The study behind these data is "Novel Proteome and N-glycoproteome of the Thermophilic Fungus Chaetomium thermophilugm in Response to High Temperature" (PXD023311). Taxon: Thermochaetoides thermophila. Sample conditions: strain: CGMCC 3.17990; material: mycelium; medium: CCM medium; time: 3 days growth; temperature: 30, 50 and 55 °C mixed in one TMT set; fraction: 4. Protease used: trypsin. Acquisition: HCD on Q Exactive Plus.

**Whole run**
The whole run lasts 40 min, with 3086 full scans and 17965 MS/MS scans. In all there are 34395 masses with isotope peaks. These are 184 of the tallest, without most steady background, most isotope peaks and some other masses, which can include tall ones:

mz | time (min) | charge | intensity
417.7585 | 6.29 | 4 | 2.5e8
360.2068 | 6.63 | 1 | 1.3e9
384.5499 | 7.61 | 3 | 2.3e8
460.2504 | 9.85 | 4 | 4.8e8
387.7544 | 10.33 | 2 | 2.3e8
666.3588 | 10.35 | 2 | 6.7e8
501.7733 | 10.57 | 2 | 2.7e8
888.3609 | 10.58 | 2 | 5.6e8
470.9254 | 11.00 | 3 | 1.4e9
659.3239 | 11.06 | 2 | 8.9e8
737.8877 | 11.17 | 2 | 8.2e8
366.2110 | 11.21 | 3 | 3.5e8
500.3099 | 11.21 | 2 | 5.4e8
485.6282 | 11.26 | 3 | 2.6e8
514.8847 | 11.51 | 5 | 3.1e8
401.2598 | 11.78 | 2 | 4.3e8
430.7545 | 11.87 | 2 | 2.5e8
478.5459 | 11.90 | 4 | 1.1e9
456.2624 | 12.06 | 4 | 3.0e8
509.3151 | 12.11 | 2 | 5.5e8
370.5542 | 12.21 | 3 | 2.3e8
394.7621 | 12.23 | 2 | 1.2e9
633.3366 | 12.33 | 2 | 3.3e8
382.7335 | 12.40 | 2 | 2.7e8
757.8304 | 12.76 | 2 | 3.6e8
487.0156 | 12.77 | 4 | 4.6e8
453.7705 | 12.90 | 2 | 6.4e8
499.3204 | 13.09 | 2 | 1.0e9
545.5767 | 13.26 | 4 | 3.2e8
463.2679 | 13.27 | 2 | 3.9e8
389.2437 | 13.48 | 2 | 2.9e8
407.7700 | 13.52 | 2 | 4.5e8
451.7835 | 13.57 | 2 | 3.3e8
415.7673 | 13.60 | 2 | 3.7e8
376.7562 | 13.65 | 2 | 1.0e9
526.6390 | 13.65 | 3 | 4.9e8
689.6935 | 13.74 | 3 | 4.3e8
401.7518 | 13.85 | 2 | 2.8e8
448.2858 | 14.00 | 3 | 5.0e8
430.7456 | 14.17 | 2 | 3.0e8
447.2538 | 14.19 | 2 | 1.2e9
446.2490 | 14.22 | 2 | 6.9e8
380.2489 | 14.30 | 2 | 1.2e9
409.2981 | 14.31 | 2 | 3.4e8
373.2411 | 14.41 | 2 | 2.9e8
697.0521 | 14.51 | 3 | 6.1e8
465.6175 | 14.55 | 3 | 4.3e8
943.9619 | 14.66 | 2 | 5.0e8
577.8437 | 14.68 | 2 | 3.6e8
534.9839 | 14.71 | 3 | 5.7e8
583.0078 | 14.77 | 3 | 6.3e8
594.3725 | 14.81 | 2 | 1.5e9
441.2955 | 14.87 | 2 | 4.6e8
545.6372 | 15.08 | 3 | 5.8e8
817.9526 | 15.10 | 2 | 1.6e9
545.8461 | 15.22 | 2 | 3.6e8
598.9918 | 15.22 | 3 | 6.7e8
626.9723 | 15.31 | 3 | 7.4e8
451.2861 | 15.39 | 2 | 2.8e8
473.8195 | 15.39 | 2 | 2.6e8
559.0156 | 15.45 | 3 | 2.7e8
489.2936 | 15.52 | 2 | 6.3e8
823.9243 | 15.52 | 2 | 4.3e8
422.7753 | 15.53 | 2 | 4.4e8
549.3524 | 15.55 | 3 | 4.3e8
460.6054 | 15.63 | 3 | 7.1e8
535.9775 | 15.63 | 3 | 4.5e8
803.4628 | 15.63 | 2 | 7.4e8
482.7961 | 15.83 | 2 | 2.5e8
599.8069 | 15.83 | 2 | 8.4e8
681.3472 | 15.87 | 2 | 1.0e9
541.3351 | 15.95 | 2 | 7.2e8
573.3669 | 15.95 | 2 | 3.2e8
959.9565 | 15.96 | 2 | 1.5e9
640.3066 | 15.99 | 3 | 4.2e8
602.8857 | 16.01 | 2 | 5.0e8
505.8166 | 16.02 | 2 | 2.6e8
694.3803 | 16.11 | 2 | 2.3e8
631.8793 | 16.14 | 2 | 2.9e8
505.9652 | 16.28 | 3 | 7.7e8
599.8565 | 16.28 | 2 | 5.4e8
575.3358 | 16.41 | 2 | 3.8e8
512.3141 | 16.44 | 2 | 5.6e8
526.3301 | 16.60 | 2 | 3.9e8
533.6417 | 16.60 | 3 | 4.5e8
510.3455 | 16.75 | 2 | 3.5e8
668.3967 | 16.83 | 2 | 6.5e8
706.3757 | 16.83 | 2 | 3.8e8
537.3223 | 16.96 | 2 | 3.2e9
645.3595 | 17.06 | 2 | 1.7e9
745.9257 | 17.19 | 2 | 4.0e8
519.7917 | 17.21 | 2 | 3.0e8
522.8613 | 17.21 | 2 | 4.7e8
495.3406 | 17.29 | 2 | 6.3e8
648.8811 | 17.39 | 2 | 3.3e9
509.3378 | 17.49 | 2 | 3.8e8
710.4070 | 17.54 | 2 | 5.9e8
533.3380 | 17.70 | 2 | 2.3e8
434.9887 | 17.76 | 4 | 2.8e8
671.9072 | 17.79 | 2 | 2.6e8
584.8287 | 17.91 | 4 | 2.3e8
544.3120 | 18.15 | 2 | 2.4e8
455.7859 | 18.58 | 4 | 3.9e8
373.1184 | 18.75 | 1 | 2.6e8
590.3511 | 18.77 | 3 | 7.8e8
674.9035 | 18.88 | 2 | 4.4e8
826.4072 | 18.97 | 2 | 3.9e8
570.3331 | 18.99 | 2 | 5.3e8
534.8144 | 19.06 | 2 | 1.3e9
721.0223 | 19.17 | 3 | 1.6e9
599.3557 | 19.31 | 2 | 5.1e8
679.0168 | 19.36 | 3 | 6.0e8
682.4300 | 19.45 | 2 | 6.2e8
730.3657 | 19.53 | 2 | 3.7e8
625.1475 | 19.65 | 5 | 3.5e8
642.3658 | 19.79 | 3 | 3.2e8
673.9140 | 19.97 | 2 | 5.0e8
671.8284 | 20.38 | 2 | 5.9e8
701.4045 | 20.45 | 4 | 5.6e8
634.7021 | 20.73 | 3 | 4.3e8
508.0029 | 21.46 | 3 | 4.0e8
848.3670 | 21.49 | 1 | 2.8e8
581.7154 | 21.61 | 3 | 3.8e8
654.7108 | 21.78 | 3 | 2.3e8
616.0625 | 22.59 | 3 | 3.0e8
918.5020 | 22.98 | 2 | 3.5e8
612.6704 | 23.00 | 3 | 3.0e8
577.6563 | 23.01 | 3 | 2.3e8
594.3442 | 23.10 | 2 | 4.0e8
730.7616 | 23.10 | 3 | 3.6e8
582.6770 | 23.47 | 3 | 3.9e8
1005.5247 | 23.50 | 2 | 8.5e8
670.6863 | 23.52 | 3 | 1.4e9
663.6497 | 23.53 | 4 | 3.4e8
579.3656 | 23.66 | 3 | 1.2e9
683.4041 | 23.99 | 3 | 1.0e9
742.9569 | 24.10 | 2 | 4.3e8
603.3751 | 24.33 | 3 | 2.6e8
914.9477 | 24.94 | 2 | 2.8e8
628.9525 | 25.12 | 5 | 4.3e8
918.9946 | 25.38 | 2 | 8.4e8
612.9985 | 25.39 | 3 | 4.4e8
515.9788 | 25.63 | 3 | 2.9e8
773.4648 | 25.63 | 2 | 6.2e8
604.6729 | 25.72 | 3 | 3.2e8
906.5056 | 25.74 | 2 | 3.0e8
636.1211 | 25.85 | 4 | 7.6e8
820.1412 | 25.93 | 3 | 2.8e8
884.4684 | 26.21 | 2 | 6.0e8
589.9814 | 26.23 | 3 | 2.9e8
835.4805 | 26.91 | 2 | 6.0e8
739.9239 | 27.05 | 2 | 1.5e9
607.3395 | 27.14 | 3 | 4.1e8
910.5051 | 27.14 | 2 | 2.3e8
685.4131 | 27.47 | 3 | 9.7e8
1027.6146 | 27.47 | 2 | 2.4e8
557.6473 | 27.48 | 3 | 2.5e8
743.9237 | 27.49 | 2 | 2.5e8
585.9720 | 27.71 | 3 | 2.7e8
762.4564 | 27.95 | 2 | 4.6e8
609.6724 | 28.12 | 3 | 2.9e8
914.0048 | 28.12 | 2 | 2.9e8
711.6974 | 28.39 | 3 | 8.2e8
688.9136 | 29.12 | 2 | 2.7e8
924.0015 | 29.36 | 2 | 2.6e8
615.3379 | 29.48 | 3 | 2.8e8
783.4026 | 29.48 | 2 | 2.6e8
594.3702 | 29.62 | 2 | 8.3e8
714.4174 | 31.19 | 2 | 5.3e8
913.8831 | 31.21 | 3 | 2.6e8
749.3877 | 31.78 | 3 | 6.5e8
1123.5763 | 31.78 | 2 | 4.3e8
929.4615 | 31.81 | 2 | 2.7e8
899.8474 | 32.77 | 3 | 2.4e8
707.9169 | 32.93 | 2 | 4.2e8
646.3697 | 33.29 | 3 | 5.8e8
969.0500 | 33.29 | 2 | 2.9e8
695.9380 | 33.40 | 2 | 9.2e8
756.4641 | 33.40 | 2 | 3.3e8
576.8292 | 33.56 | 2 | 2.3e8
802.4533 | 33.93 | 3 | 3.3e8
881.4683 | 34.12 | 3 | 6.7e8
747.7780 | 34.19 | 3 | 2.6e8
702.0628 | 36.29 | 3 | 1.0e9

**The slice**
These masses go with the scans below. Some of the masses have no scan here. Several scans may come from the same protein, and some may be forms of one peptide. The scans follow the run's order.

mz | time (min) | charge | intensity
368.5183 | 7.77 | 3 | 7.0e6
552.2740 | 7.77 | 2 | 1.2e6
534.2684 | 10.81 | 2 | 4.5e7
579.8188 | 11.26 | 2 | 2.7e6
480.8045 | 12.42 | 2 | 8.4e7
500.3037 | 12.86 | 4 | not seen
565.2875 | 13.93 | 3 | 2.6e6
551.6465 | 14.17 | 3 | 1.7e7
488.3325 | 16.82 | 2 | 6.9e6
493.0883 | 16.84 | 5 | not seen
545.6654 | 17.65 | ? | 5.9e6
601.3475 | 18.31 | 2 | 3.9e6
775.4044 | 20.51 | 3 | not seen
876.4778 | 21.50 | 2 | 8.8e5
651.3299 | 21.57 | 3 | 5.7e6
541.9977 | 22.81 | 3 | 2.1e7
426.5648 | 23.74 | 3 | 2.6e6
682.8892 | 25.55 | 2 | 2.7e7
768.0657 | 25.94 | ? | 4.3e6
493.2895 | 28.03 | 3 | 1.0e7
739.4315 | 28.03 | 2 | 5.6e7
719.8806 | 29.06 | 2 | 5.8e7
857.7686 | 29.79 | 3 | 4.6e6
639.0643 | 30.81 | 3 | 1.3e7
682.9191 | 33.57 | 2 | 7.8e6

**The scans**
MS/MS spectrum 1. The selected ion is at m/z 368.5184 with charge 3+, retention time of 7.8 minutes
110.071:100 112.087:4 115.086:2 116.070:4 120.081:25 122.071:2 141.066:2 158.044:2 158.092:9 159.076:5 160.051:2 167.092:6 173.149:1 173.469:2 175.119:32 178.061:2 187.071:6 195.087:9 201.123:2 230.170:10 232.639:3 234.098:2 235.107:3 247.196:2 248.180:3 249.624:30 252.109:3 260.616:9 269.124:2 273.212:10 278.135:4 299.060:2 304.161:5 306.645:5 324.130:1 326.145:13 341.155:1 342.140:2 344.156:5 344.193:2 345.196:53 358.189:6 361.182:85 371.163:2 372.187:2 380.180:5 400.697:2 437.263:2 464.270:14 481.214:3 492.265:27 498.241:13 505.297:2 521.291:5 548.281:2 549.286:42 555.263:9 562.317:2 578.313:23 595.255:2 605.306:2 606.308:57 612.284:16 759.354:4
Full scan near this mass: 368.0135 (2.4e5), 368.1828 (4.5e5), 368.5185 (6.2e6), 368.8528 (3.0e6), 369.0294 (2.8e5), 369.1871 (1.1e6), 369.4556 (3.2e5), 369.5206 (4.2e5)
What it could be:
1) (+229.16)-DFGGHGER [confident, 99%]
From: Putative RNA-binding protein (CTHT_0016200, G0S271, Chaetomium thermophilum)
Ions assigned: {"110.071": "imm H", "112.087": "imm R-NH3", "120.081": "imm F", "158.092": "y1-NH3", "159.076": "internal GE-CO", "167.092": "internal GH-CO", "175.119": "y1", "187.071": "internal GE", "195.087": "internal GH", "230.170": "cleaved tag", "249.624": "y4^2", "252.109": "internal GGH", "278.135": "y5^2", "304.161": "y2", "306.645": "y6^2", "324.130": "internal HGE", "344.156": "y3-NH3", "345.196": "b1", "361.182": "y3", "372.187": "b5^2", "380.180": "y7^2", "400.697": "b6^2", "464.270": "a2", "481.214": "y4-NH3", "492.265": "b2", "498.241": "y4", "521.291": "a3", "549.286": "b3", "555.263": "y5", "578.313": "a4", "595.255": "y6-NH3", "606.308": "b4", "612.284": "y6", "759.354": "y7"}

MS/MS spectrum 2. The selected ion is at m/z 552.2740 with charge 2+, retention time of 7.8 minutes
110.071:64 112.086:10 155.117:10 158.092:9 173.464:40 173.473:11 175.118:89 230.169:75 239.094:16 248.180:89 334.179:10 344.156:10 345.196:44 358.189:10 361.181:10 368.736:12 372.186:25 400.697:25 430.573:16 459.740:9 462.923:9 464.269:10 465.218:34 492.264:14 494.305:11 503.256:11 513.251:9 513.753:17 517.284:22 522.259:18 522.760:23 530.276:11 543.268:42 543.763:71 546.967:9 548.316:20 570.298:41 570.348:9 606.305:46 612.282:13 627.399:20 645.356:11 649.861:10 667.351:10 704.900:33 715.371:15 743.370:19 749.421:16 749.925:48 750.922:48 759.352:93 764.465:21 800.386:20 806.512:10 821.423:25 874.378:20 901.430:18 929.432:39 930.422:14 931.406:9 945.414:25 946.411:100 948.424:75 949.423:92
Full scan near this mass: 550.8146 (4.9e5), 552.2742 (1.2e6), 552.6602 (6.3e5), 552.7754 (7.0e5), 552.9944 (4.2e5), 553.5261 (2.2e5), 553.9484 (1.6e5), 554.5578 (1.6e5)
The same neutral mass as scan 1, in a different charge state and at about the same time. Recurring here: scan 1's b2, b4, b5^2, b6^2, y1, y3, y6 and y7.
What it could be:
1) (+229.16)-DFGGHGER [confident, 99%]
From: Putative RNA-binding protein (CTHT_0016200, G0S271, Chaetomium thermophilum)
Ions assigned: {"110.071": "imm H", "112.086": "imm R-NH3", "158.092": "y1-NH3", "175.118": "y1", "230.169": "cleaved tag", "344.156": "y3-NH3", "345.196": "b1", "361.181": "y3", "372.186": "b5^2", "400.697": "b6^2", "464.269": "a2", "465.218": "b7^2", "492.264": "b2", "543.268": "precursor-H2O^2", "543.763": "precursor-NH3^2", "606.305": "b4", "612.282": "y6", "715.371": "a5", "743.370": "b5", "759.352": "y7", "800.386": "b6", "901.430": "a7", "929.432": "b7"}

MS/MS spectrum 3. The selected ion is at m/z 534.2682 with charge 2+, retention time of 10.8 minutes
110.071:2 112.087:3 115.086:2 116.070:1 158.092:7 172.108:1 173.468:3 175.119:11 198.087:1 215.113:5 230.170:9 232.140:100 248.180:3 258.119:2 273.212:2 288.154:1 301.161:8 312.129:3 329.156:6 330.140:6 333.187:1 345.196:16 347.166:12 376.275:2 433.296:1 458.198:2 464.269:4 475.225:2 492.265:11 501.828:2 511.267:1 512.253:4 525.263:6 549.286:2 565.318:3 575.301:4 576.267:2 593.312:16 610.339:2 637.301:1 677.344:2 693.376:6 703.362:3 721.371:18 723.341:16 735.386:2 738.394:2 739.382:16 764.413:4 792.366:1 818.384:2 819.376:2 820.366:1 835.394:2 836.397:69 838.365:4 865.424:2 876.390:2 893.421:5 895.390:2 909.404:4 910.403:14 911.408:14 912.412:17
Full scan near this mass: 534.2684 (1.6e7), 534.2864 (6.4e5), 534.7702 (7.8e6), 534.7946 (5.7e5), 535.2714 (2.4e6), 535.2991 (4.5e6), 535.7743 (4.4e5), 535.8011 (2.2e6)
What it could be:
1) (+229.16)-DFTQN(+0.98)GR [confident, 99%]
From: Nicotinate-nucleotide pyrophosphorylase [carboxylating] (CTHT_0014810, G0S1U1, Chaetomium thermophilum)
Ions assigned: {"112.087": "imm R-NH3", "158.092": "y1-NH3", "175.119": "y1", "215.113": "y2-NH3", "230.170": "cleaved tag", "232.140": "y2", "329.156": "y3-H2O", "330.140": "y3-NH3", "345.196": "b1", "347.166": "y3", "458.198": "y4-NH3", "464.269": "a2", "475.225": "y4", "492.265": "b2", "525.263": "precursor-H2O^2", "565.318": "a3", "575.301": "b3-H2O", "576.267": "y5", "593.312": "b3", "693.376": "a4", "703.362": "b4-H2O", "721.371": "b4", "723.341": "y6", "818.384": "b5-H2O", "819.376": "b5-NH3", "836.397": "b5", "865.424": "a6", "876.390": "b6-NH3", "893.421": "b6"}

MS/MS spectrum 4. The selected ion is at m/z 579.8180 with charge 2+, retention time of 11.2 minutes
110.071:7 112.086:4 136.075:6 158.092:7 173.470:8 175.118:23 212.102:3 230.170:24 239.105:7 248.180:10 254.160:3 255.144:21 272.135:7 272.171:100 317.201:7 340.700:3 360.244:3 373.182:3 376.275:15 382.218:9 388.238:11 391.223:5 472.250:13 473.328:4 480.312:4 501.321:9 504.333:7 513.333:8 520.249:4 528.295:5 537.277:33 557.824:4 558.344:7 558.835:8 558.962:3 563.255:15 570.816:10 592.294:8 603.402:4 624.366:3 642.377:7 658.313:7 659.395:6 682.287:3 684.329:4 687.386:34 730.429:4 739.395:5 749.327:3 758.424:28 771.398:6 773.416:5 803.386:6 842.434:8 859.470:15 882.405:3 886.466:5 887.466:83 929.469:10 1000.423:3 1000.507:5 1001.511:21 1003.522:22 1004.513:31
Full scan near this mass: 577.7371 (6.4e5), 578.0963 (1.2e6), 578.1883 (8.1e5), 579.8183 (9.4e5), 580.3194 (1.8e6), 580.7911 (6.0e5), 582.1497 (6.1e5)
What it could be:
1) (+229.16)-SALGEAEPR [confident, 99%]
From: Putative ARF guanyl-nucleotide exchange factor (CTHT_0049050, G0SB64, Chaetomium thermophilum)
Ions assigned: {"112.086": "imm R-NH3", "158.092": "y1-NH3", "175.118": "y1", "230.170": "cleaved tag", "254.160": "y2-H2O", "255.144": "y2-NH3", "272.171": "y2", "317.201": "b1", "360.244": "a2", "388.238": "b2", "472.250": "y4", "473.328": "a3", "501.321": "b3", "558.344": "b4", "570.816": "precursor-H2O^2", "658.313": "y6", "659.395": "a5", "687.386": "b5", "730.429": "a6", "758.424": "b6", "771.398": "y7", "842.434": "y8", "859.470": "a7", "887.466": "b7"}

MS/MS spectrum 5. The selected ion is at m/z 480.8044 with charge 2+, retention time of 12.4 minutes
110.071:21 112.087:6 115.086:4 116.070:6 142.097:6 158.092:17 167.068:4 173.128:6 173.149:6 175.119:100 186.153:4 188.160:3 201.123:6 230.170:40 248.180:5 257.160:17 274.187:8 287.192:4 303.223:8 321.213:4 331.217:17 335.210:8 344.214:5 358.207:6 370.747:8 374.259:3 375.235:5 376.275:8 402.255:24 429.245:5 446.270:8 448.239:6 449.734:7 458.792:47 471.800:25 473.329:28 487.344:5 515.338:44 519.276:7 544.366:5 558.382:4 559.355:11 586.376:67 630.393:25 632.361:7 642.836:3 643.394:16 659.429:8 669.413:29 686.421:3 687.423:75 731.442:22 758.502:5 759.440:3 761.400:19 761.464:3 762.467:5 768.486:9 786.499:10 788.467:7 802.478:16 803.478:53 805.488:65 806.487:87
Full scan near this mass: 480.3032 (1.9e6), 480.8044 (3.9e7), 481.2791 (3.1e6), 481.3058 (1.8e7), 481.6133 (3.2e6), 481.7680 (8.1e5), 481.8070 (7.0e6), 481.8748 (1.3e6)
What it could be:
1) (+229.16)-TALATVR [confident, 99%]
From: Nicotinate-nucleotide pyrophosphorylase [carboxylating] (CTHT_0014810, G0S1U1, Chaetomium thermophilum)
Ions assigned: {"112.087": "imm R-NH3", "158.092": "y1-NH3", "173.128": "internal TV-CO", "175.119": "y1", "201.123": "internal TV", "230.170": "cleaved tag", "257.160": "y2-NH3", "274.187": "y2", "303.223": "a1", "331.217": "b1", "358.207": "y3-NH3", "374.259": "a2", "375.235": "y3", "402.255": "b2", "429.245": "y4-NH3", "446.270": "y4", "471.800": "precursor-H2O^2", "487.344": "a3", "515.338": "b3", "558.382": "a4", "559.355": "y5", "586.376": "b4", "630.393": "y6", "659.429": "a5", "669.413": "b5-H2O", "687.423": "b5", "758.502": "a6", "768.486": "b6-H2O", "786.499": "b6"}

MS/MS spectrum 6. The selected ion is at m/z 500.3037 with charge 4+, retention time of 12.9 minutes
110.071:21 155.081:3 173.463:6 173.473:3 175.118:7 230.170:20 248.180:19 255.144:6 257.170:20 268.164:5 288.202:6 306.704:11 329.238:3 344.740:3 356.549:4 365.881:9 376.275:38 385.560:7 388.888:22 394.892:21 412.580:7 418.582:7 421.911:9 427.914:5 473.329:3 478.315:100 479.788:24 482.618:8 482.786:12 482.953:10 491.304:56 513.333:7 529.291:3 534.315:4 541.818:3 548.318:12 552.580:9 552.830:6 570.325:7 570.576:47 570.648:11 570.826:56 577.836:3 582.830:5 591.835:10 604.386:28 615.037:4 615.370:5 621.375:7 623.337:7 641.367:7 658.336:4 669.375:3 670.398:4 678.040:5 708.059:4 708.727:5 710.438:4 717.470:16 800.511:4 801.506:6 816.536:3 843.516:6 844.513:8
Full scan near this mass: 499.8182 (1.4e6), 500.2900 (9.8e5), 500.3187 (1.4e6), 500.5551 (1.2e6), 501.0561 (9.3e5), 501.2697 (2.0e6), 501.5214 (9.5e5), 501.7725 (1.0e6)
What it could be:
1) (+229.16)-D(+57.02)K(+229.16)AQHSVILDK(+229.16) [possible, 60%]
2) (+229.16)-DK(+229.16)AQH(+57.02)SVILDK(+229.16) [unlikely, 10%]
From: 40S ribosomal protein S25 (CTHT_0015340, G0S1Y9, Chaetomium thermophilum), if the peptide is right
Ions assigned under the best match: {"110.071": "imm H", "230.170": "cleaved tag", "365.881": "b5^3", "376.275": "y1", "394.892": "b6^3", "427.914": "b7^3", "479.788": "b4^2", "491.304": "y2", "548.318": "b5^2", "582.830": "b6-H2O^2", "591.835": "b6^2", "604.386": "y3", "641.367": "b7^2", "717.470": "y4", "816.536": "y5"}

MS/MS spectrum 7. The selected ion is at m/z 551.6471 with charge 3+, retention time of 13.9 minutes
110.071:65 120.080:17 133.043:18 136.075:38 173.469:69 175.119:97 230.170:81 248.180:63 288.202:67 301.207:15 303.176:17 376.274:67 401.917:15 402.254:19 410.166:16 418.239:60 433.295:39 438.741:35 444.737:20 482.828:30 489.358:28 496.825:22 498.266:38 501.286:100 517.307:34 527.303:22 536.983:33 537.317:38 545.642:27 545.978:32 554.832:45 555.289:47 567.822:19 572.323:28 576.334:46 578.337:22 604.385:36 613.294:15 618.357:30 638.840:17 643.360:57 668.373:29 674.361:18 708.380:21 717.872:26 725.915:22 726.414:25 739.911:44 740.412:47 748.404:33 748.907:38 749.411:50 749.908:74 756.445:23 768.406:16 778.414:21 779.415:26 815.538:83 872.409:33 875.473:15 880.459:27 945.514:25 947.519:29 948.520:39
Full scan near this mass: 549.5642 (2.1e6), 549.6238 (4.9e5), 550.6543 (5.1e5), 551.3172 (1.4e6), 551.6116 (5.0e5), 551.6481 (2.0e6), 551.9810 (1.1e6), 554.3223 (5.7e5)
What it could be:
1) (+229.16)-AAEAALTAARPPER [probable, 85%]
From: non-specific serine/threonine protein kinase (CTHT_0023350, G0S4S4, Chaetomium thermophilum)
Ions assigned: {"175.119": "y1", "230.170": "cleaved tag", "301.207": "b1", "498.266": "y4", "501.286": "b3", "545.642": "precursor-H2O^3", "545.978": "precursor-H2O^3 isotope", "567.822": "y11-H2O^2", "572.323": "b4", "578.337": "b10^2", "643.360": "b5", "708.380": "y6-NH3", "739.911": "b13^2", "740.412": "b13^2 isotope", "756.445": "b6", "779.415": "y7-NH3", "880.459": "y8-NH3"}

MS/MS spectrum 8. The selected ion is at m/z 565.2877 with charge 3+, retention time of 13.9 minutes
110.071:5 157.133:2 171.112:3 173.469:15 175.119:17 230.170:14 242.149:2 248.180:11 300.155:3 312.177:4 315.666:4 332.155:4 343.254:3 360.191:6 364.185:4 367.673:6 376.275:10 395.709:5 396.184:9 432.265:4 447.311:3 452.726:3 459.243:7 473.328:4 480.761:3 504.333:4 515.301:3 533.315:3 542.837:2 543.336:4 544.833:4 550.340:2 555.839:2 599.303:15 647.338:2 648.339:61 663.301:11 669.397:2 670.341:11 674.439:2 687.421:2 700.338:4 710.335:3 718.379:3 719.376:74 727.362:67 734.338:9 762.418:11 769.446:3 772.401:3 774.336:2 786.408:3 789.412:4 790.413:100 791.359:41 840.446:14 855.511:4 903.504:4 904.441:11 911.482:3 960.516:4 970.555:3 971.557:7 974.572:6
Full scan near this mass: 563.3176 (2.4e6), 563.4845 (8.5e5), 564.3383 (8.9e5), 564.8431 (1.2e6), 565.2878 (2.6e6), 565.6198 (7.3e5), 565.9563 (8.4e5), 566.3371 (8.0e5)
What it could be:
1) (+229.16)-TTTDAALGAGM(+15.99)FHR [confident, 99%]
From: Imidazole glycerol phosphate synthase hisHF (CTHT_0040360, G0S9Y8, Chaetomium thermophilum)
Ions assigned: {"110.071": "imm H", "171.112": "internal LG", "175.119": "y1", "230.170": "cleaved tag", "242.149": "internal ALG", "300.155": "y5-CH4SO^2", "312.177": "y2", "332.155": "y5^2", "364.185": "y7-CH4SO^2", "367.673": "y6^2", "396.184": "y7^2", "432.265": "b2", "452.726": "y8^2", "459.243": "y3", "515.301": "b3-H2O", "533.315": "b3", "599.303": "y5-CH4SO", "648.339": "b4", "663.301": "y5", "670.341": "y6-CH4SO", "719.376": "b5", "727.362": "y7-CH4SO", "734.338": "y6", "762.418": "a6", "772.401": "b6-H2O", "774.336": "y7-NH3", "790.413": "b6", "791.359": "y7", "840.446": "y8-CH4SO", "903.504": "b7", "904.441": "y8", "911.482": "y9-CH4SO", "960.516": "b8"}

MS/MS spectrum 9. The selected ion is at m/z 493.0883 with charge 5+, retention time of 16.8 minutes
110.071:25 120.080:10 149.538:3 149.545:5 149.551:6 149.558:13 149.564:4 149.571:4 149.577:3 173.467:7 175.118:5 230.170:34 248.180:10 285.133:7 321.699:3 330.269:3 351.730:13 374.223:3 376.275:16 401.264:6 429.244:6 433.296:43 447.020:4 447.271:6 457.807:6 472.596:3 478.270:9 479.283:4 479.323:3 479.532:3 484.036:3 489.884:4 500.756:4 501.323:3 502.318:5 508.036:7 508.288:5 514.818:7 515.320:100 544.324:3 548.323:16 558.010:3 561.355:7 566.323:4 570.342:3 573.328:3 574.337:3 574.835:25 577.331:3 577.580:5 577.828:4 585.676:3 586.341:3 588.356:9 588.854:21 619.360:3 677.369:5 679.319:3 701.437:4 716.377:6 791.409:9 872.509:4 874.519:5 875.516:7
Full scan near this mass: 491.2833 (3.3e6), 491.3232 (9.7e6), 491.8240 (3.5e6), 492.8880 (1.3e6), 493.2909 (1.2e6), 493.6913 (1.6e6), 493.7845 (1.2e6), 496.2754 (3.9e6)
What it could be:
1) (+229.16)-K(+229.16)DVLDFHK(+229.16)NEN(+0.98)GK(+229.16) [confident, 99%]
From: non-specific serine/threonine protein kinase (CTHT_0023350, G0S4S4, Chaetomium thermophilum)
Ions assigned: {"110.071": "imm H", "120.080": "imm F", "230.170": "cleaved tag", "285.133": "internal FH", "351.730": "b2^2", "376.275": "y1", "401.264": "b3^2", "429.244": "y7^3", "433.296": "y2", "457.807": "b4^2", "478.270": "y8^3", "515.320": "b5^2", "548.323": "y3", "566.323": "y6-NH3^2", "574.835": "y6^2", "588.854": "b6^2", "677.369": "y4", "716.377": "internal K(+229.16)NEN(+0.98)", "791.409": "y5"}

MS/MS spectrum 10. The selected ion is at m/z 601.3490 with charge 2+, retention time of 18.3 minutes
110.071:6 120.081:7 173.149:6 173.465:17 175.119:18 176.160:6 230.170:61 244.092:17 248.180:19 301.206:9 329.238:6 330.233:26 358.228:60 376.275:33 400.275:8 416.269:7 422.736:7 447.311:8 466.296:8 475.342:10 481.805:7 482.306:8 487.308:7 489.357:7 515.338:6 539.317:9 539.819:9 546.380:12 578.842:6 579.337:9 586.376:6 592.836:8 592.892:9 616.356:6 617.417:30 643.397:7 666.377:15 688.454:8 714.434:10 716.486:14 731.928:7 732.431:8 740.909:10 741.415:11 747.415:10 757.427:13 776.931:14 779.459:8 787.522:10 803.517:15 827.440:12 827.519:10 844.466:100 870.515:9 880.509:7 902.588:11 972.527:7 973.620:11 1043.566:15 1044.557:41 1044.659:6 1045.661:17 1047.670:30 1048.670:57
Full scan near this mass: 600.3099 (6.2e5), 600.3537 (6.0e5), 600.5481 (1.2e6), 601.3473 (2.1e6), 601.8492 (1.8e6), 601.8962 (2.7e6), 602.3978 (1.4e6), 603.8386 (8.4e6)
What it could be:
1) (+229.16)-QPPNITFR [probable, 85%]
From: Putative GTP-binding protein (CTHT_0024120, G0S5A5, Chaetomium thermophilum)
Ions assigned: {"120.081": "imm F", "175.119": "y1", "230.170": "cleaved tag", "330.233": "a1", "358.228": "b1", "422.736": "y7^2", "592.836": "precursor-NH3^2", "666.377": "b4", "747.415": "y6", "779.459": "b5", "827.440": "y7-NH3", "844.466": "y7", "880.509": "b6"}

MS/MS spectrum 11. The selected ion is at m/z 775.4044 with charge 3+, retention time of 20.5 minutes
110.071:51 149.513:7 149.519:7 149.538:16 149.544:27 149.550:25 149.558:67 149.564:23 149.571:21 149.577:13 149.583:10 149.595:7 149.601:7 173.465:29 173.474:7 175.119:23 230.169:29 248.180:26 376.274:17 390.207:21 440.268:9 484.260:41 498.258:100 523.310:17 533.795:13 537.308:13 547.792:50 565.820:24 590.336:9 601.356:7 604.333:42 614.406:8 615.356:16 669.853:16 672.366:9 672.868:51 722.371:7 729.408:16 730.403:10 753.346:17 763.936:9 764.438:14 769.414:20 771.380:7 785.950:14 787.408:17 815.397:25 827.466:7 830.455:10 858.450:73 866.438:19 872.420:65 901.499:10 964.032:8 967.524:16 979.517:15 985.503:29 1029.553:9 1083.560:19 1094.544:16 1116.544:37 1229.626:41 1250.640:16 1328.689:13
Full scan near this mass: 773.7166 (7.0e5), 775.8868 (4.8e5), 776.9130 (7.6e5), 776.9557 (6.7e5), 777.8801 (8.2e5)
What it could be:
1) (+229.16)-DNGLTGAHVIMLGPGNTEAAR via the M+1 peak [confident, 99%]
From: 1-(5-phosphoribosyl)-5-[(5-phosphoribosylamino)methylideneamino] imidazole-4-carboxamide isomerase (CTHT_0024590, G0S5F2, Chaetomium thermophilum)
Ions assigned: {"110.071": "imm H", "175.119": "y1", "230.169": "cleaved tag", "498.258": "b8^2", "547.792": "b9^2", "604.333": "b10^2", "669.853": "b11^2", "787.408": "b6", "815.397": "y8", "830.455": "a7", "858.450": "b7", "872.420": "y9", "985.503": "y10", "1116.544": "y11", "1229.626": "y12", "1328.689": "y13"}

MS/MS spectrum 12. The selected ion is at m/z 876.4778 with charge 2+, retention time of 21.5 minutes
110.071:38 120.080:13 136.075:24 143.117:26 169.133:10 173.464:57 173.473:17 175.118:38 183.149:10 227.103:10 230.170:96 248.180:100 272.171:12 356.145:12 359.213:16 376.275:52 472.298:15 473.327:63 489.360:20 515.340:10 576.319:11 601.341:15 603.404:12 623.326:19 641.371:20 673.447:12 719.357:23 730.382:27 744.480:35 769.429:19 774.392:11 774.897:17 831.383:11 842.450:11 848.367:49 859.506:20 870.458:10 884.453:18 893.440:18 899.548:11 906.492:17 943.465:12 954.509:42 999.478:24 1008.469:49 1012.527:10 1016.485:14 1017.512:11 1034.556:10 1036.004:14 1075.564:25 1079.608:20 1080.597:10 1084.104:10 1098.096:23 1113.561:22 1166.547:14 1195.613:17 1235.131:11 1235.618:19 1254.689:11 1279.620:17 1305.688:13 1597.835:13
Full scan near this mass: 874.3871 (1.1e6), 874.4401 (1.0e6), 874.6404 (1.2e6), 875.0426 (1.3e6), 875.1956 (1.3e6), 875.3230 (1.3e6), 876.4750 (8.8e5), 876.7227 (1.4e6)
What it could be:
1) (+229.16)-ELEEYN(+0.98)ASLPK(+229.16) [confident, 99%]
From: non-specific serine/threonine protein kinase (CTHT_0023350, G0S4S4, Chaetomium thermophilum)
Ions assigned: {"136.075": "imm Y", "230.170": "cleaved tag", "359.213": "b1", "376.275": "y1", "472.298": "b2", "473.327": "y2", "576.319": "y8^2", "601.341": "b3", "673.447": "y4", "730.382": "b4", "744.480": "y5", "859.506": "y6", "893.440": "b5", "1008.469": "b6", "1166.547": "b8", "1279.620": "b9"}

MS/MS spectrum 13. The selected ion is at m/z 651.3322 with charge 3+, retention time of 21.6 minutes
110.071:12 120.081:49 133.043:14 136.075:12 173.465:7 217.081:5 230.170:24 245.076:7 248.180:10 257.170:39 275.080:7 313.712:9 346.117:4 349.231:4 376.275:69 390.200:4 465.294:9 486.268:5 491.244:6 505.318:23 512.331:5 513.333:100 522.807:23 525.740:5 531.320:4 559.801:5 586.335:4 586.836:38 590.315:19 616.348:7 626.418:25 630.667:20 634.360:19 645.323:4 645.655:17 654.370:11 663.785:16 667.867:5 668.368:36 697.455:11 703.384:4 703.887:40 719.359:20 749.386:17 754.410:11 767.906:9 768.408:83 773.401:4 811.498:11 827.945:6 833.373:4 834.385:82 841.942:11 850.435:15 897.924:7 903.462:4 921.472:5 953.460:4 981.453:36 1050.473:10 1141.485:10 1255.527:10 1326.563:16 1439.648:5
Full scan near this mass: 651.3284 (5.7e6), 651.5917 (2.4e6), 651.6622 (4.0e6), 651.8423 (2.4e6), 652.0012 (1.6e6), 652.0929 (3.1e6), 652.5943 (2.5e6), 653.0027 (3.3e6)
What it could be:
1) (+229.16)-C(+57.02)TVEDFC(+57.02)NAIHK(+229.16) [confident, 99%]
From: Putative GTP-binding protein (CTHT_0024120, G0S5A5, Chaetomium thermophilum)
Ions assigned: {"110.071": "imm H", "120.081": "imm F", "133.043": "imm C(cam)", "217.081": "internal ED-CO", "230.170": "cleaved tag", "245.076": "internal ED", "257.170": "y2^2", "275.080": "internal C(+57.02)N", "313.712": "y3^2", "346.117": "internal C(+57.02)NA", "349.231": "y4^2", "376.275": "y1", "390.200": "b1", "486.268": "y6^2", "491.244": "b2", "513.333": "y2", "559.801": "y7^2", "590.315": "b3", "626.418": "y3", "645.323": "precursor-H2O^3", "645.655": "precursor-NH3^3", "697.455": "y4", "719.359": "b4", "811.498": "y5", "834.385": "b5", "953.460": "a6", "981.453": "b6", "1141.485": "b7", "1255.527": "b8", "1326.563": "b9", "1439.648": "b10"}
Likely interfering peptide: (+229.16)-NK(+229.16)LDDQYAEFATDEEK(+229.16)/4 at m/z 651.59, with y2 505.318, y3 634.360, y4 749.386, y5 850.435, y6 921.472

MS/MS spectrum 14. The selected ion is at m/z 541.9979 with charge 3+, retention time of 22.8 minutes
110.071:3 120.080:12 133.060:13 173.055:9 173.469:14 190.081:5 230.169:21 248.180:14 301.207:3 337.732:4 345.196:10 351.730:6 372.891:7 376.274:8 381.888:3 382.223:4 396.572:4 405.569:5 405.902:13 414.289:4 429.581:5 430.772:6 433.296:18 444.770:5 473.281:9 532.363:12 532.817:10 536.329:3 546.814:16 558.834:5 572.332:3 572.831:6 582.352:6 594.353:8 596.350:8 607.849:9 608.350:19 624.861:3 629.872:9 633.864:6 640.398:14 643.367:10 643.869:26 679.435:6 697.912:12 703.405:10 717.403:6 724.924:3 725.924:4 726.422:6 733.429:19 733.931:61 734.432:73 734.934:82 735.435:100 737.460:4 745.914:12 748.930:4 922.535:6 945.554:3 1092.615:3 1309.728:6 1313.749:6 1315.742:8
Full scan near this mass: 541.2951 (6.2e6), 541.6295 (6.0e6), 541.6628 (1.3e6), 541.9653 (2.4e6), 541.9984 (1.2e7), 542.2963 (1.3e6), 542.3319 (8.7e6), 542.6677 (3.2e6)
What it could be:
1) (+229.16)-DK(+229.16)WGFVGK(+229.16) [confident, 99%]
From: Nicotinate-nucleotide pyrophosphorylase [carboxylating] (CTHT_0014810, G0S1U1, Chaetomium thermophilum)
Ions assigned: {"120.080": "imm F", "230.169": "cleaved tag", "345.196": "b1", "351.730": "b2^2", "376.274": "y1", "433.296": "y2", "444.770": "b3^2", "473.281": "b4^2", "532.363": "y3", "546.814": "b5^2", "596.350": "b6^2", "624.861": "b7^2", "640.398": "y7^2", "679.435": "y4", "922.535": "y6", "945.554": "b4", "1092.615": "b5"}

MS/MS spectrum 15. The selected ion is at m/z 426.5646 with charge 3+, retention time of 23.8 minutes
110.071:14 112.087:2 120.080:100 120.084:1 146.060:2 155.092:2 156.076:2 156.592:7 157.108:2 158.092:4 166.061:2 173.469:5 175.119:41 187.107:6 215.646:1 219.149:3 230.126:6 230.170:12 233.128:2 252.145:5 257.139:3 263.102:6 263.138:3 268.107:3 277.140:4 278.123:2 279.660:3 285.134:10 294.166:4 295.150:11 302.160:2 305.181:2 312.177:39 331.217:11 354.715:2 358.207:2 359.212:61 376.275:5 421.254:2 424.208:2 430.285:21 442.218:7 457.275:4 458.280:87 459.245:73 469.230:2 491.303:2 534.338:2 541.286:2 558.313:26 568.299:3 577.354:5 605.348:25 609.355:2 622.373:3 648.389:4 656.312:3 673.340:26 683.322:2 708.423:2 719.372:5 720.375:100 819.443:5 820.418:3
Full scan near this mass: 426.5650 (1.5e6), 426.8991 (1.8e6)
What it could be:
1) (+229.16)-EVFDVFHR [confident, 99%]
From: Putative RNA-binding protein (CTHT_0016200, G0S271, Chaetomium thermophilum)
Ions assigned: {"110.071": "imm H", "112.087": "imm R-NH3", "120.080": "imm F", "156.592": "y2^2", "157.108": "y1-H2O", "158.092": "y1-NH3", "175.119": "y1", "230.126": "y3^2", "230.170": "cleaved tag", "257.139": "internal FH-CO", "263.102": "internal FD", "279.660": "y4^2", "285.134": "internal FH", "294.166": "y2-H2O", "295.150": "y2-NH3", "312.177": "y2", "331.217": "a1", "359.212": "b1", "430.285": "a2", "442.218": "y3-NH3", "458.280": "b2", "459.245": "y3", "541.286": "y4-NH3", "558.313": "y4", "577.354": "a3", "605.348": "b3", "656.312": "y5-NH3", "673.340": "y5", "720.375": "b4", "819.443": "b5"}

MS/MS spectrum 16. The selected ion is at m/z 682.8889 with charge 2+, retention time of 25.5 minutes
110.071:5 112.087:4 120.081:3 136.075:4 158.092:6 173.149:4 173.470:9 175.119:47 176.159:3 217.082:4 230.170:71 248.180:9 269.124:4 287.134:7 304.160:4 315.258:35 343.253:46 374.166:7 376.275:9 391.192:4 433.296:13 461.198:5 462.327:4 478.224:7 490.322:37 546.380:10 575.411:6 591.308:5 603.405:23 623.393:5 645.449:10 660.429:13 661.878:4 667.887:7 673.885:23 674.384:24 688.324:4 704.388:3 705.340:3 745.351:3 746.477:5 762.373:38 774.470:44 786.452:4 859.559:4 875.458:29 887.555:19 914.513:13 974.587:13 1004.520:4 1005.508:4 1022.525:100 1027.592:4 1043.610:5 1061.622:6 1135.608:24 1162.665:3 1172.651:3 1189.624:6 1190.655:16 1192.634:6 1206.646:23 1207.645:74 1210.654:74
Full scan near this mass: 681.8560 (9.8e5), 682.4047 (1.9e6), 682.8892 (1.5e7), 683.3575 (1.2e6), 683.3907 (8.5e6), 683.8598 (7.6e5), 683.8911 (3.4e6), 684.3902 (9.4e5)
What it could be:
1) (+229.16)-IFIGNLSSER [confident, 99%]
From: Putative RNA-binding protein (CTHT_0016200, G0S271, Chaetomium thermophilum)
Ions assigned: {"112.087": "imm R-NH3", "120.081": "imm F", "158.092": "y1-NH3", "175.119": "y1", "217.082": "internal SE", "230.170": "cleaved tag", "287.134": "y2-NH3", "304.160": "y2", "315.258": "a1", "343.253": "b1", "374.166": "y3-NH3", "391.192": "y3", "461.198": "y4-NH3", "462.327": "a2", "478.224": "y4", "490.322": "b2", "575.411": "a3", "591.308": "y5", "603.405": "b3", "660.429": "b4", "673.885": "precursor-H2O^2", "674.384": "precursor-H2O^2 isotope", "688.324": "y6-NH3", "745.351": "y7-NH3", "746.477": "a5", "762.373": "y7", "774.470": "b5", "859.559": "a6", "875.458": "y8", "887.555": "b6", "974.587": "b7", "1004.520": "y9-H2O", "1022.525": "y9", "1043.610": "b8-H2O", "1061.622": "b8", "1162.665": "a9", "1172.651": "b9-H2O", "1190.655": "b9"}

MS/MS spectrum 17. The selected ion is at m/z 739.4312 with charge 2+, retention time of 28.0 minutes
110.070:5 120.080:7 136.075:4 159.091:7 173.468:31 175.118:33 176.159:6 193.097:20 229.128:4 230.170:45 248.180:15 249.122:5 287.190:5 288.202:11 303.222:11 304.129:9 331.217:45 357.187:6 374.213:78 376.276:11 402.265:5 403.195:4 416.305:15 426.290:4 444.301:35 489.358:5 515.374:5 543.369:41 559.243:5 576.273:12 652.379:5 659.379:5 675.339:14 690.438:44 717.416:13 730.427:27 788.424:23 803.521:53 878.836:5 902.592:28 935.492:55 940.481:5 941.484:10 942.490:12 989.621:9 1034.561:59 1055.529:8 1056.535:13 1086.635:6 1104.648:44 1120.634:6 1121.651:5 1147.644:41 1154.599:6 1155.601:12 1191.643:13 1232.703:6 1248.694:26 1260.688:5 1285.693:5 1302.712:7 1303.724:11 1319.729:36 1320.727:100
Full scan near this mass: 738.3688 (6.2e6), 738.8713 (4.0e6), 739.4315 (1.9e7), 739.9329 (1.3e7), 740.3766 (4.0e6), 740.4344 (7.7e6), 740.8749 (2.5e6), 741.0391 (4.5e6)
What it could be:
1) (+229.16)-TIVFLVSDQAR [confident, 99%]
From: Uncharacterized protein (CTHT_0071030, G0SFJ2, Chaetomium thermophilum)
Ions assigned: {"120.080": "imm F", "175.118": "y1", "229.128": "y2-NH3", "230.170": "cleaved tag", "303.222": "a1", "331.217": "b1", "357.187": "y3-NH3", "374.213": "y3", "416.305": "a2", "426.290": "b2-H2O", "444.301": "b2", "515.374": "a3", "543.369": "b3", "559.243": "y5-NH3", "576.273": "y5", "675.339": "y6", "690.438": "b4", "730.427": "precursor-H2O^2", "788.424": "y7", "803.521": "b5", "902.592": "b6", "935.492": "y8", "989.621": "b7", "1034.561": "y9", "1086.635": "b8-H2O", "1104.648": "b8", "1147.644": "y10", "1232.703": "b9"}

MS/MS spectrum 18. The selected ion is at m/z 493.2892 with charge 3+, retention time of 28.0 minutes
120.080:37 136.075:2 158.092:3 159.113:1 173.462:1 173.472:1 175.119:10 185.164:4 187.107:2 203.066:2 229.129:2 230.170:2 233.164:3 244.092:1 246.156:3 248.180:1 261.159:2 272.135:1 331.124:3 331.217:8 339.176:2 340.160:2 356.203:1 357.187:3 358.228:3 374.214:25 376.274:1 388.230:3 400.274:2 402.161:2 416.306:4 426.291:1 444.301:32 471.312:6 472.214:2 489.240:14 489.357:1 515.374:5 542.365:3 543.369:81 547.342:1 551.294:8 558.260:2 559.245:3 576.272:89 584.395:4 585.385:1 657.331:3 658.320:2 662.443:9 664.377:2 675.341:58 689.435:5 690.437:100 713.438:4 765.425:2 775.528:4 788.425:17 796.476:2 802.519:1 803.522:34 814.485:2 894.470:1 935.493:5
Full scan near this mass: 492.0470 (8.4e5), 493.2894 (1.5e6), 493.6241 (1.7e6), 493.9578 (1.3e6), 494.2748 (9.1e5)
The same neutral mass as scan 17, in a different charge state and at about the same time. Shared peaks include that scan's b4, b5, y1, y3, y5, y6, y7 and y8.
What it could be:
1) (+229.16)-TIVFLVSDQAR [confident, 99%]
From: Uncharacterized protein (CTHT_0071030, G0SFJ2, Chaetomium thermophilum)
Ions assigned: {"120.080": "imm F", "158.092": "y1-NH3", "159.113": "internal VS-CO", "175.119": "y1", "187.107": "internal VS", "203.066": "internal SD", "229.129": "y2-NH3", "230.170": "cleaved tag", "233.164": "internal FL-CO", "244.092": "internal DQ", "246.156": "y2", "261.159": "internal FL", "331.124": "internal SDQ", "331.217": "b1", "356.203": "y3-H2O", "357.187": "y3-NH3", "374.214": "y3", "402.161": "internal SDQA", "416.306": "a2", "426.291": "b2-H2O", "444.301": "b2", "472.214": "y4-NH3", "489.240": "y4", "515.374": "a3", "543.369": "b3", "558.260": "y5-H2O", "559.245": "y5-NH3", "576.272": "y5", "657.331": "y6-H2O", "658.320": "y6-NH3", "662.443": "a4", "675.341": "y6", "690.437": "b4", "775.528": "a5", "788.425": "y7", "803.522": "b5", "935.493": "y8"}

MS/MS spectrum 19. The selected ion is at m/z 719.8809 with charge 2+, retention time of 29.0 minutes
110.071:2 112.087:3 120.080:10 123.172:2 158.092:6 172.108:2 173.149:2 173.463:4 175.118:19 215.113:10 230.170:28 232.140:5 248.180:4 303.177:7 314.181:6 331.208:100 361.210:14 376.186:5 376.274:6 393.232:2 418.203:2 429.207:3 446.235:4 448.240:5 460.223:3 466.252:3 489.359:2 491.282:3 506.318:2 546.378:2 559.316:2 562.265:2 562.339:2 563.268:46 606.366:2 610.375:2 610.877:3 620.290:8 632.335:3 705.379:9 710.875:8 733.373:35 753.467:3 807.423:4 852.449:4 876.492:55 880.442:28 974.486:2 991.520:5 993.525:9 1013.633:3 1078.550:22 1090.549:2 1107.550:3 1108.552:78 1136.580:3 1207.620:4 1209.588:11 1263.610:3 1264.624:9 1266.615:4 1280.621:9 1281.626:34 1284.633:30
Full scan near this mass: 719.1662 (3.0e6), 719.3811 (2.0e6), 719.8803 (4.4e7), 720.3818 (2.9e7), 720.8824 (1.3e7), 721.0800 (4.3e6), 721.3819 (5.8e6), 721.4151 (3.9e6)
What it could be:
1) (+229.16)-MSDGLFLDVGR [confident, 99%]
From: Isocitrate dehydrogenase [NAD] subunit 2, mitochondrial (CTHT_0033640, G0S5U4, Chaetomium thermophilum)
Ions assigned: {"112.087": "imm R-NH3", "120.080": "imm F", "158.092": "y1-NH3", "175.118": "y1", "215.113": "y2-NH3", "230.170": "cleaved tag", "232.140": "y2", "314.181": "y3-NH3", "331.208": "y3", "361.210": "b1", "376.186": "internal FLD", "429.207": "y4-NH3", "446.235": "y4", "448.240": "b2", "559.316": "y5", "563.268": "b3", "620.290": "b4", "705.379": "a5", "710.875": "precursor-H2O^2", "733.373": "b5", "852.449": "a6", "876.492": "y8", "880.442": "b6", "974.486": "y9-NH3", "991.520": "y9", "993.525": "b7", "1078.550": "y10", "1090.549": "b8-H2O", "1108.552": "b8", "1207.620": "b9"}

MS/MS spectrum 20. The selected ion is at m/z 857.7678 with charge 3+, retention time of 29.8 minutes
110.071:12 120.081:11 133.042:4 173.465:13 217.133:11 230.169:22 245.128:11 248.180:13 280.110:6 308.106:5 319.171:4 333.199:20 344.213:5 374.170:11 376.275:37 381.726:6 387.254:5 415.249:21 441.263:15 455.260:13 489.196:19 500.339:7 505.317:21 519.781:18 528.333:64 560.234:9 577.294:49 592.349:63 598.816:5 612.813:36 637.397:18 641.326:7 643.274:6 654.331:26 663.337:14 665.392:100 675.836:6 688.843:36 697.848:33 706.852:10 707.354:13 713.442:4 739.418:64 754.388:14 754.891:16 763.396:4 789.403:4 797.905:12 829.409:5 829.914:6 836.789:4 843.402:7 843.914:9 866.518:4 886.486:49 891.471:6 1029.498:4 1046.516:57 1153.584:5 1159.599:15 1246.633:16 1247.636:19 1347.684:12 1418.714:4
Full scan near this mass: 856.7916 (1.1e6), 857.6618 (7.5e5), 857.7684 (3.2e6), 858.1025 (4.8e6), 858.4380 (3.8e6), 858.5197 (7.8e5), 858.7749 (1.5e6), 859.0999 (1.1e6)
What it could be:
1) (+229.16)-NAIHPFEDATSLC(+57.02)FFSEK(+229.16) [confident, 99%]
From: Ribosome production factor 2 homolog (HT_0061110, G0SF80, Chaetomium thermophilum)
Ions assigned: {"110.071": "imm H", "120.081": "imm F", "133.042": "imm C(cam)", "217.133": "internal PF-CO", "230.169": "cleaved tag", "245.128": "internal PF", "280.110": "internal C(+57.02)F-CO", "308.106": "internal C(+57.02)F", "333.199": "b4^2", "344.213": "b1", "374.170": "internal PFE", "376.275": "y1", "381.726": "b5^2", "387.254": "a2", "415.249": "b2", "455.260": "b6^2", "489.196": "internal PFED", "500.339": "a3", "505.317": "y2", "519.781": "b7^2", "528.333": "b3", "560.234": "internal PFEDA", "577.294": "b8^2", "592.349": "y3", "612.813": "b9^2", "637.397": "a4", "654.331": "b10-H2O^2", "663.337": "b10^2", "665.392": "b4", "697.848": "b11-H2O^2", "706.852": "b11^2", "707.354": "b11^2 isotope", "739.418": "y4", "754.388": "b12-H2O^2", "754.891": "b12-H2O^2 isotope", "763.396": "b12^2", "843.402": "b13^2", "886.486": "y5", "1029.498": "y6-NH3", "1046.516": "y6", "1153.584": "b8", "1159.599": "y7", "1246.633": "y8", "1247.636": "y8 isotope", "1347.684": "y9", "1418.714": "y10"}

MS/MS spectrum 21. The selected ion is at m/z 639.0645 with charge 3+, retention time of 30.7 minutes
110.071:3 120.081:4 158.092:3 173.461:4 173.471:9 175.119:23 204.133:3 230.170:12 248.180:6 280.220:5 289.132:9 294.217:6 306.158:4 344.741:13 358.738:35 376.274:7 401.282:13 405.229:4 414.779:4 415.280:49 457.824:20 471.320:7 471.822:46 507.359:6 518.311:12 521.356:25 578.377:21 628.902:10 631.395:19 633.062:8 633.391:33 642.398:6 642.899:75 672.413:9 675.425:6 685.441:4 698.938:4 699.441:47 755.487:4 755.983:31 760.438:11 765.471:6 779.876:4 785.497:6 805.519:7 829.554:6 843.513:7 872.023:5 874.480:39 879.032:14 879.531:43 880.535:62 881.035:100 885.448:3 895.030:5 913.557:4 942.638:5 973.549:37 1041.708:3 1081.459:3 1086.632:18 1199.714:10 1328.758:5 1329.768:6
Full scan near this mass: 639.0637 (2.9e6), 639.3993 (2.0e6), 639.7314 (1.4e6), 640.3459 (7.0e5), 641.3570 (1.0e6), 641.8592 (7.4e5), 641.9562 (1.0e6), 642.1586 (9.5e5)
What it could be:
1) (+229.16)-K(+229.16)ELIVNEILVMR [confident, 99%]
From: non-specific serine/threonine protein kinase (CTHT_0023350, G0S4S4, Chaetomium thermophilum)
Ions assigned: {"158.092": "y1-NH3", "175.119": "y1", "230.170": "cleaved tag", "289.132": "y2-NH3", "294.217": "b1^2", "306.158": "y2", "358.738": "b2^2", "405.229": "y3", "415.280": "b3^2", "471.822": "b4^2", "518.311": "y4", "521.356": "b5^2", "578.377": "b6^2", "631.395": "y5", "633.062": "precursor-H2O^3", "633.391": "precursor-NH3^3", "642.899": "b7^2", "699.441": "b8^2", "755.983": "b9^2", "760.438": "y6", "805.519": "b10^2", "829.554": "b3", "874.480": "y7", "942.638": "b4", "973.549": "y8", "1041.708": "b5", "1086.632": "y9", "1199.714": "y10", "1328.758": "y11", "1329.768": "y11 isotope"}

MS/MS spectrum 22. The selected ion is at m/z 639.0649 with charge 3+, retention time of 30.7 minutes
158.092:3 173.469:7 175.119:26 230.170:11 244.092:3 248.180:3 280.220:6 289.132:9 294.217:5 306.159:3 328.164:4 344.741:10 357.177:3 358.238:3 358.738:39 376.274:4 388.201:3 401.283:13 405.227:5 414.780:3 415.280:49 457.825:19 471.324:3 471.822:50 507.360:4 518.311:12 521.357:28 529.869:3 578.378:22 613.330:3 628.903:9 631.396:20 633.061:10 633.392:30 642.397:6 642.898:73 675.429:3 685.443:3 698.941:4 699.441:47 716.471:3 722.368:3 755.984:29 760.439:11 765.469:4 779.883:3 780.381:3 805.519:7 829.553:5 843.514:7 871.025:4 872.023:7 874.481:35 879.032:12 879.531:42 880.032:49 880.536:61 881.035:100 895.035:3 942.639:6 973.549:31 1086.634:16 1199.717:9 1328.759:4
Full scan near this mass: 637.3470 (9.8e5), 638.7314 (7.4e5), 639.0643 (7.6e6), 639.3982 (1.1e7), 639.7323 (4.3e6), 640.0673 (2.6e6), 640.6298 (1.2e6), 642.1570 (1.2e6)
The same precursor as scan 21 and at about the same time. Shared peaks include that scan's y4, y5, y6, y7, y8, y9, y10 and y11.
What it could be:
1) (+229.16)-K(+229.16)ELIVNEILVMR [confident, 99%]
From: non-specific serine/threonine protein kinase (CTHT_0023350, G0S4S4, Chaetomium thermophilum)
Ions assigned: {"158.092": "y1-NH3", "175.119": "y1", "230.170": "cleaved tag", "244.092": "internal NE", "289.132": "y2-NH3", "294.217": "b1^2", "306.159": "y2", "357.177": "internal NEI", "358.738": "b2^2", "388.201": "y3-NH3", "405.227": "y3", "415.280": "b3^2", "471.822": "b4^2", "518.311": "y4", "521.357": "b5^2", "578.378": "b6^2", "631.396": "y5", "633.061": "precursor-H2O^3", "633.392": "precursor-NH3^3", "642.898": "b7^2", "699.441": "b8^2", "716.471": "b2", "755.984": "b9^2", "760.439": "y6", "805.519": "b10^2", "829.553": "b3", "874.481": "y7", "942.639": "b4", "973.549": "y8", "1086.634": "y9", "1199.717": "y10", "1328.759": "y11"}

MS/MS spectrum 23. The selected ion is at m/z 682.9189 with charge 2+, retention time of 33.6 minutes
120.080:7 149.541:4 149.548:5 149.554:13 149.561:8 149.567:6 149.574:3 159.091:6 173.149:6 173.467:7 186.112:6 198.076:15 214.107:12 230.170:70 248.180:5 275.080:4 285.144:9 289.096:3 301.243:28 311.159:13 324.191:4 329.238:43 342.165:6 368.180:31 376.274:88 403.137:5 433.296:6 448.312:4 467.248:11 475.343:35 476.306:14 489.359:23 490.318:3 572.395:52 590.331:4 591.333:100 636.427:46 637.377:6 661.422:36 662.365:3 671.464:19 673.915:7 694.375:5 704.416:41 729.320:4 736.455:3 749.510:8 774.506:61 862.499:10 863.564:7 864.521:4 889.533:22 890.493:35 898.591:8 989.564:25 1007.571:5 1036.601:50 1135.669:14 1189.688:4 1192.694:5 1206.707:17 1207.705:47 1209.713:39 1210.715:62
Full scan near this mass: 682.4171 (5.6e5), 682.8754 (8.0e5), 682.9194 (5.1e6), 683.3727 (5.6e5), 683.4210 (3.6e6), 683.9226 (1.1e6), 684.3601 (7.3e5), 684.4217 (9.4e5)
What it could be:
1) (+229.16)-VFDLWVK(+229.16) [confident, 99%]
From: AB hydrolase-1 domain-containing protein (CTHT_0000460, G0RXU9, Chaetomium thermophilum)
Ions assigned: {"120.080": "imm F", "159.091": "imm W", "230.170": "cleaved tag", "301.243": "a1", "329.238": "b1", "376.274": "y1", "448.312": "a2", "475.343": "y2", "476.306": "b2", "591.333": "b3", "661.422": "y3", "673.915": "precursor-H2O^2", "704.416": "b4", "774.506": "y4", "862.499": "a5", "889.533": "y5", "890.493": "b5", "989.564": "b6", "1036.601": "y6"}

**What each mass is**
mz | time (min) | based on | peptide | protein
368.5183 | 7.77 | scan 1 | (+229.16)-DFGGHGER | Putative RNA-binding protein (G0S271)
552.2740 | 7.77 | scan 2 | (+229.16)-DFGGHGER | Putative RNA-binding protein (G0S271)
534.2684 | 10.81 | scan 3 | (+229.16)-DFTQN(+0.98)GR | Nicotinate-nucleotide pyrophosphorylase [carboxylating] (G0S1U1)
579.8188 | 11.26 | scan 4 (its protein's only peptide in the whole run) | (+229.16)-SALGEAEPR | Putative ARF guanyl-nucleotide exchange factor (G0SB64) (rests on one peptide)
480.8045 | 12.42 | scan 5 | (+229.16)-TALATVR | Nicotinate-nucleotide pyrophosphorylase [carboxylating] (G0S1U1)
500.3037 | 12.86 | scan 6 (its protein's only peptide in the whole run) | (+229.16)-D(+57.02)K(+229.16)AQHSVILDK(+229.16) (uncertain) | 40S ribosomal protein S25 (G0S1Y9), if the peptide is right (rests on one peptide)
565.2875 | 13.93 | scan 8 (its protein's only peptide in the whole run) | (+229.16)-TTTDAALGAGM(+15.99)FHR | Imidazole glycerol phosphate synthase hisHF (G0S9Y8) (rests on one peptide)
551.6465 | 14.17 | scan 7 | (+229.16)-AAEAALTAARPPER | non-specific serine/threonine protein kinase (G0S4S4)
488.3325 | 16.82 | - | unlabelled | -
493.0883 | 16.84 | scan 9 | (+229.16)-K(+229.16)DVLDFHK(+229.16)NEN(+0.98)GK(+229.16) | non-specific serine/threonine protein kinase (G0S4S4)
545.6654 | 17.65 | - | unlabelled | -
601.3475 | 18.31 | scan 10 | (+229.16)-QPPNITFR | Putative GTP-binding protein (G0S5A5)
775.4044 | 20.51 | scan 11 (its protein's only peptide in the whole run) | (+229.16)-DNGLTGAHVIMLGPGNTEAAR via the M+1 peak | 1-(5-phosphoribosyl)-5-[(5-phosphoribosylamino)methylideneamino] imidazole-4-carboxamide isomerase (G0S5F2) (rests on one peptide)
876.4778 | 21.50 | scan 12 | (+229.16)-ELEEYN(+0.98)ASLPK(+229.16) | non-specific serine/threonine protein kinase (G0S4S4)
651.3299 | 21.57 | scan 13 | (+229.16)-C(+57.02)TVEDFC(+57.02)NAIHK(+229.16) | Putative GTP-binding protein (G0S5A5)
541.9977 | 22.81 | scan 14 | (+229.16)-DK(+229.16)WGFVGK(+229.16) | Nicotinate-nucleotide pyrophosphorylase [carboxylating] (G0S1U1)
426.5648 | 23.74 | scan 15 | (+229.16)-EVFDVFHR | Putative RNA-binding protein (G0S271)
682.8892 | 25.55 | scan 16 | (+229.16)-IFIGNLSSER | Putative RNA-binding protein (G0S271)
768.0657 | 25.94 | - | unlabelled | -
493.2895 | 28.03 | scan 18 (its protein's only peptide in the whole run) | (+229.16)-TIVFLVSDQAR | Uncharacterized protein (G0SFJ2) (rests on one peptide)
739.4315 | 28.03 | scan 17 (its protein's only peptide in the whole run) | (+229.16)-TIVFLVSDQAR | Uncharacterized protein (G0SFJ2) (rests on one peptide)
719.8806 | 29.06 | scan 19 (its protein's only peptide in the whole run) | (+229.16)-MSDGLFLDVGR | Isocitrate dehydrogenase [NAD] subunit 2, mitochondrial (G0S5U4) (rests on one peptide)
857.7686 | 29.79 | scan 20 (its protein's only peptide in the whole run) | (+229.16)-NAIHPFEDATSLC(+57.02)FFSEK(+229.16) | HT_0061110 (rests on one peptide)
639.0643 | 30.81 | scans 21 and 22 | (+229.16)-K(+229.16)ELIVNEILVMR | non-specific serine/threonine protein kinase (G0S4S4)
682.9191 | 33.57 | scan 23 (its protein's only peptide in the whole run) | (+229.16)-VFDLWVK(+229.16) | AB hydrolase-1 domain-containing protein (G0RXU9) (rests on one peptide)

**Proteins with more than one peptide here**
- Scans 1, 2, 15 and 16: 3 peptides of Putative RNA-binding protein (CTHT_0016200, G0S271, Chaetomium thermophilum). These scans cover residues 578-587, 592-599 and 701-708 of its 1028 residues.
- Scans 3, 5 and 14: 3 peptides of Nicotinate-nucleotide pyrophosphorylase [carboxylating] (CTHT_0014810, G0S1U1, Chaetomium thermophilum). These scans cover residues 190-197, 481-487 and 980-986 of its 1194 residues.
- Scans 7, 9, 12, 21 and 22: 4 peptides of non-specific serine/threonine protein kinase (CTHT_0023350, G0S4S4, Chaetomium thermophilum). These scans cover residues 103-115, 373-383, 509-522 and 607-618 of its 842 residues.
- Scans 10 and 13: 2 peptides of Putative GTP-binding protein (CTHT_0024120, G0S5A5, Chaetomium thermophilum). These scans cover residues 175-182 and 317-328 of its 368 residues.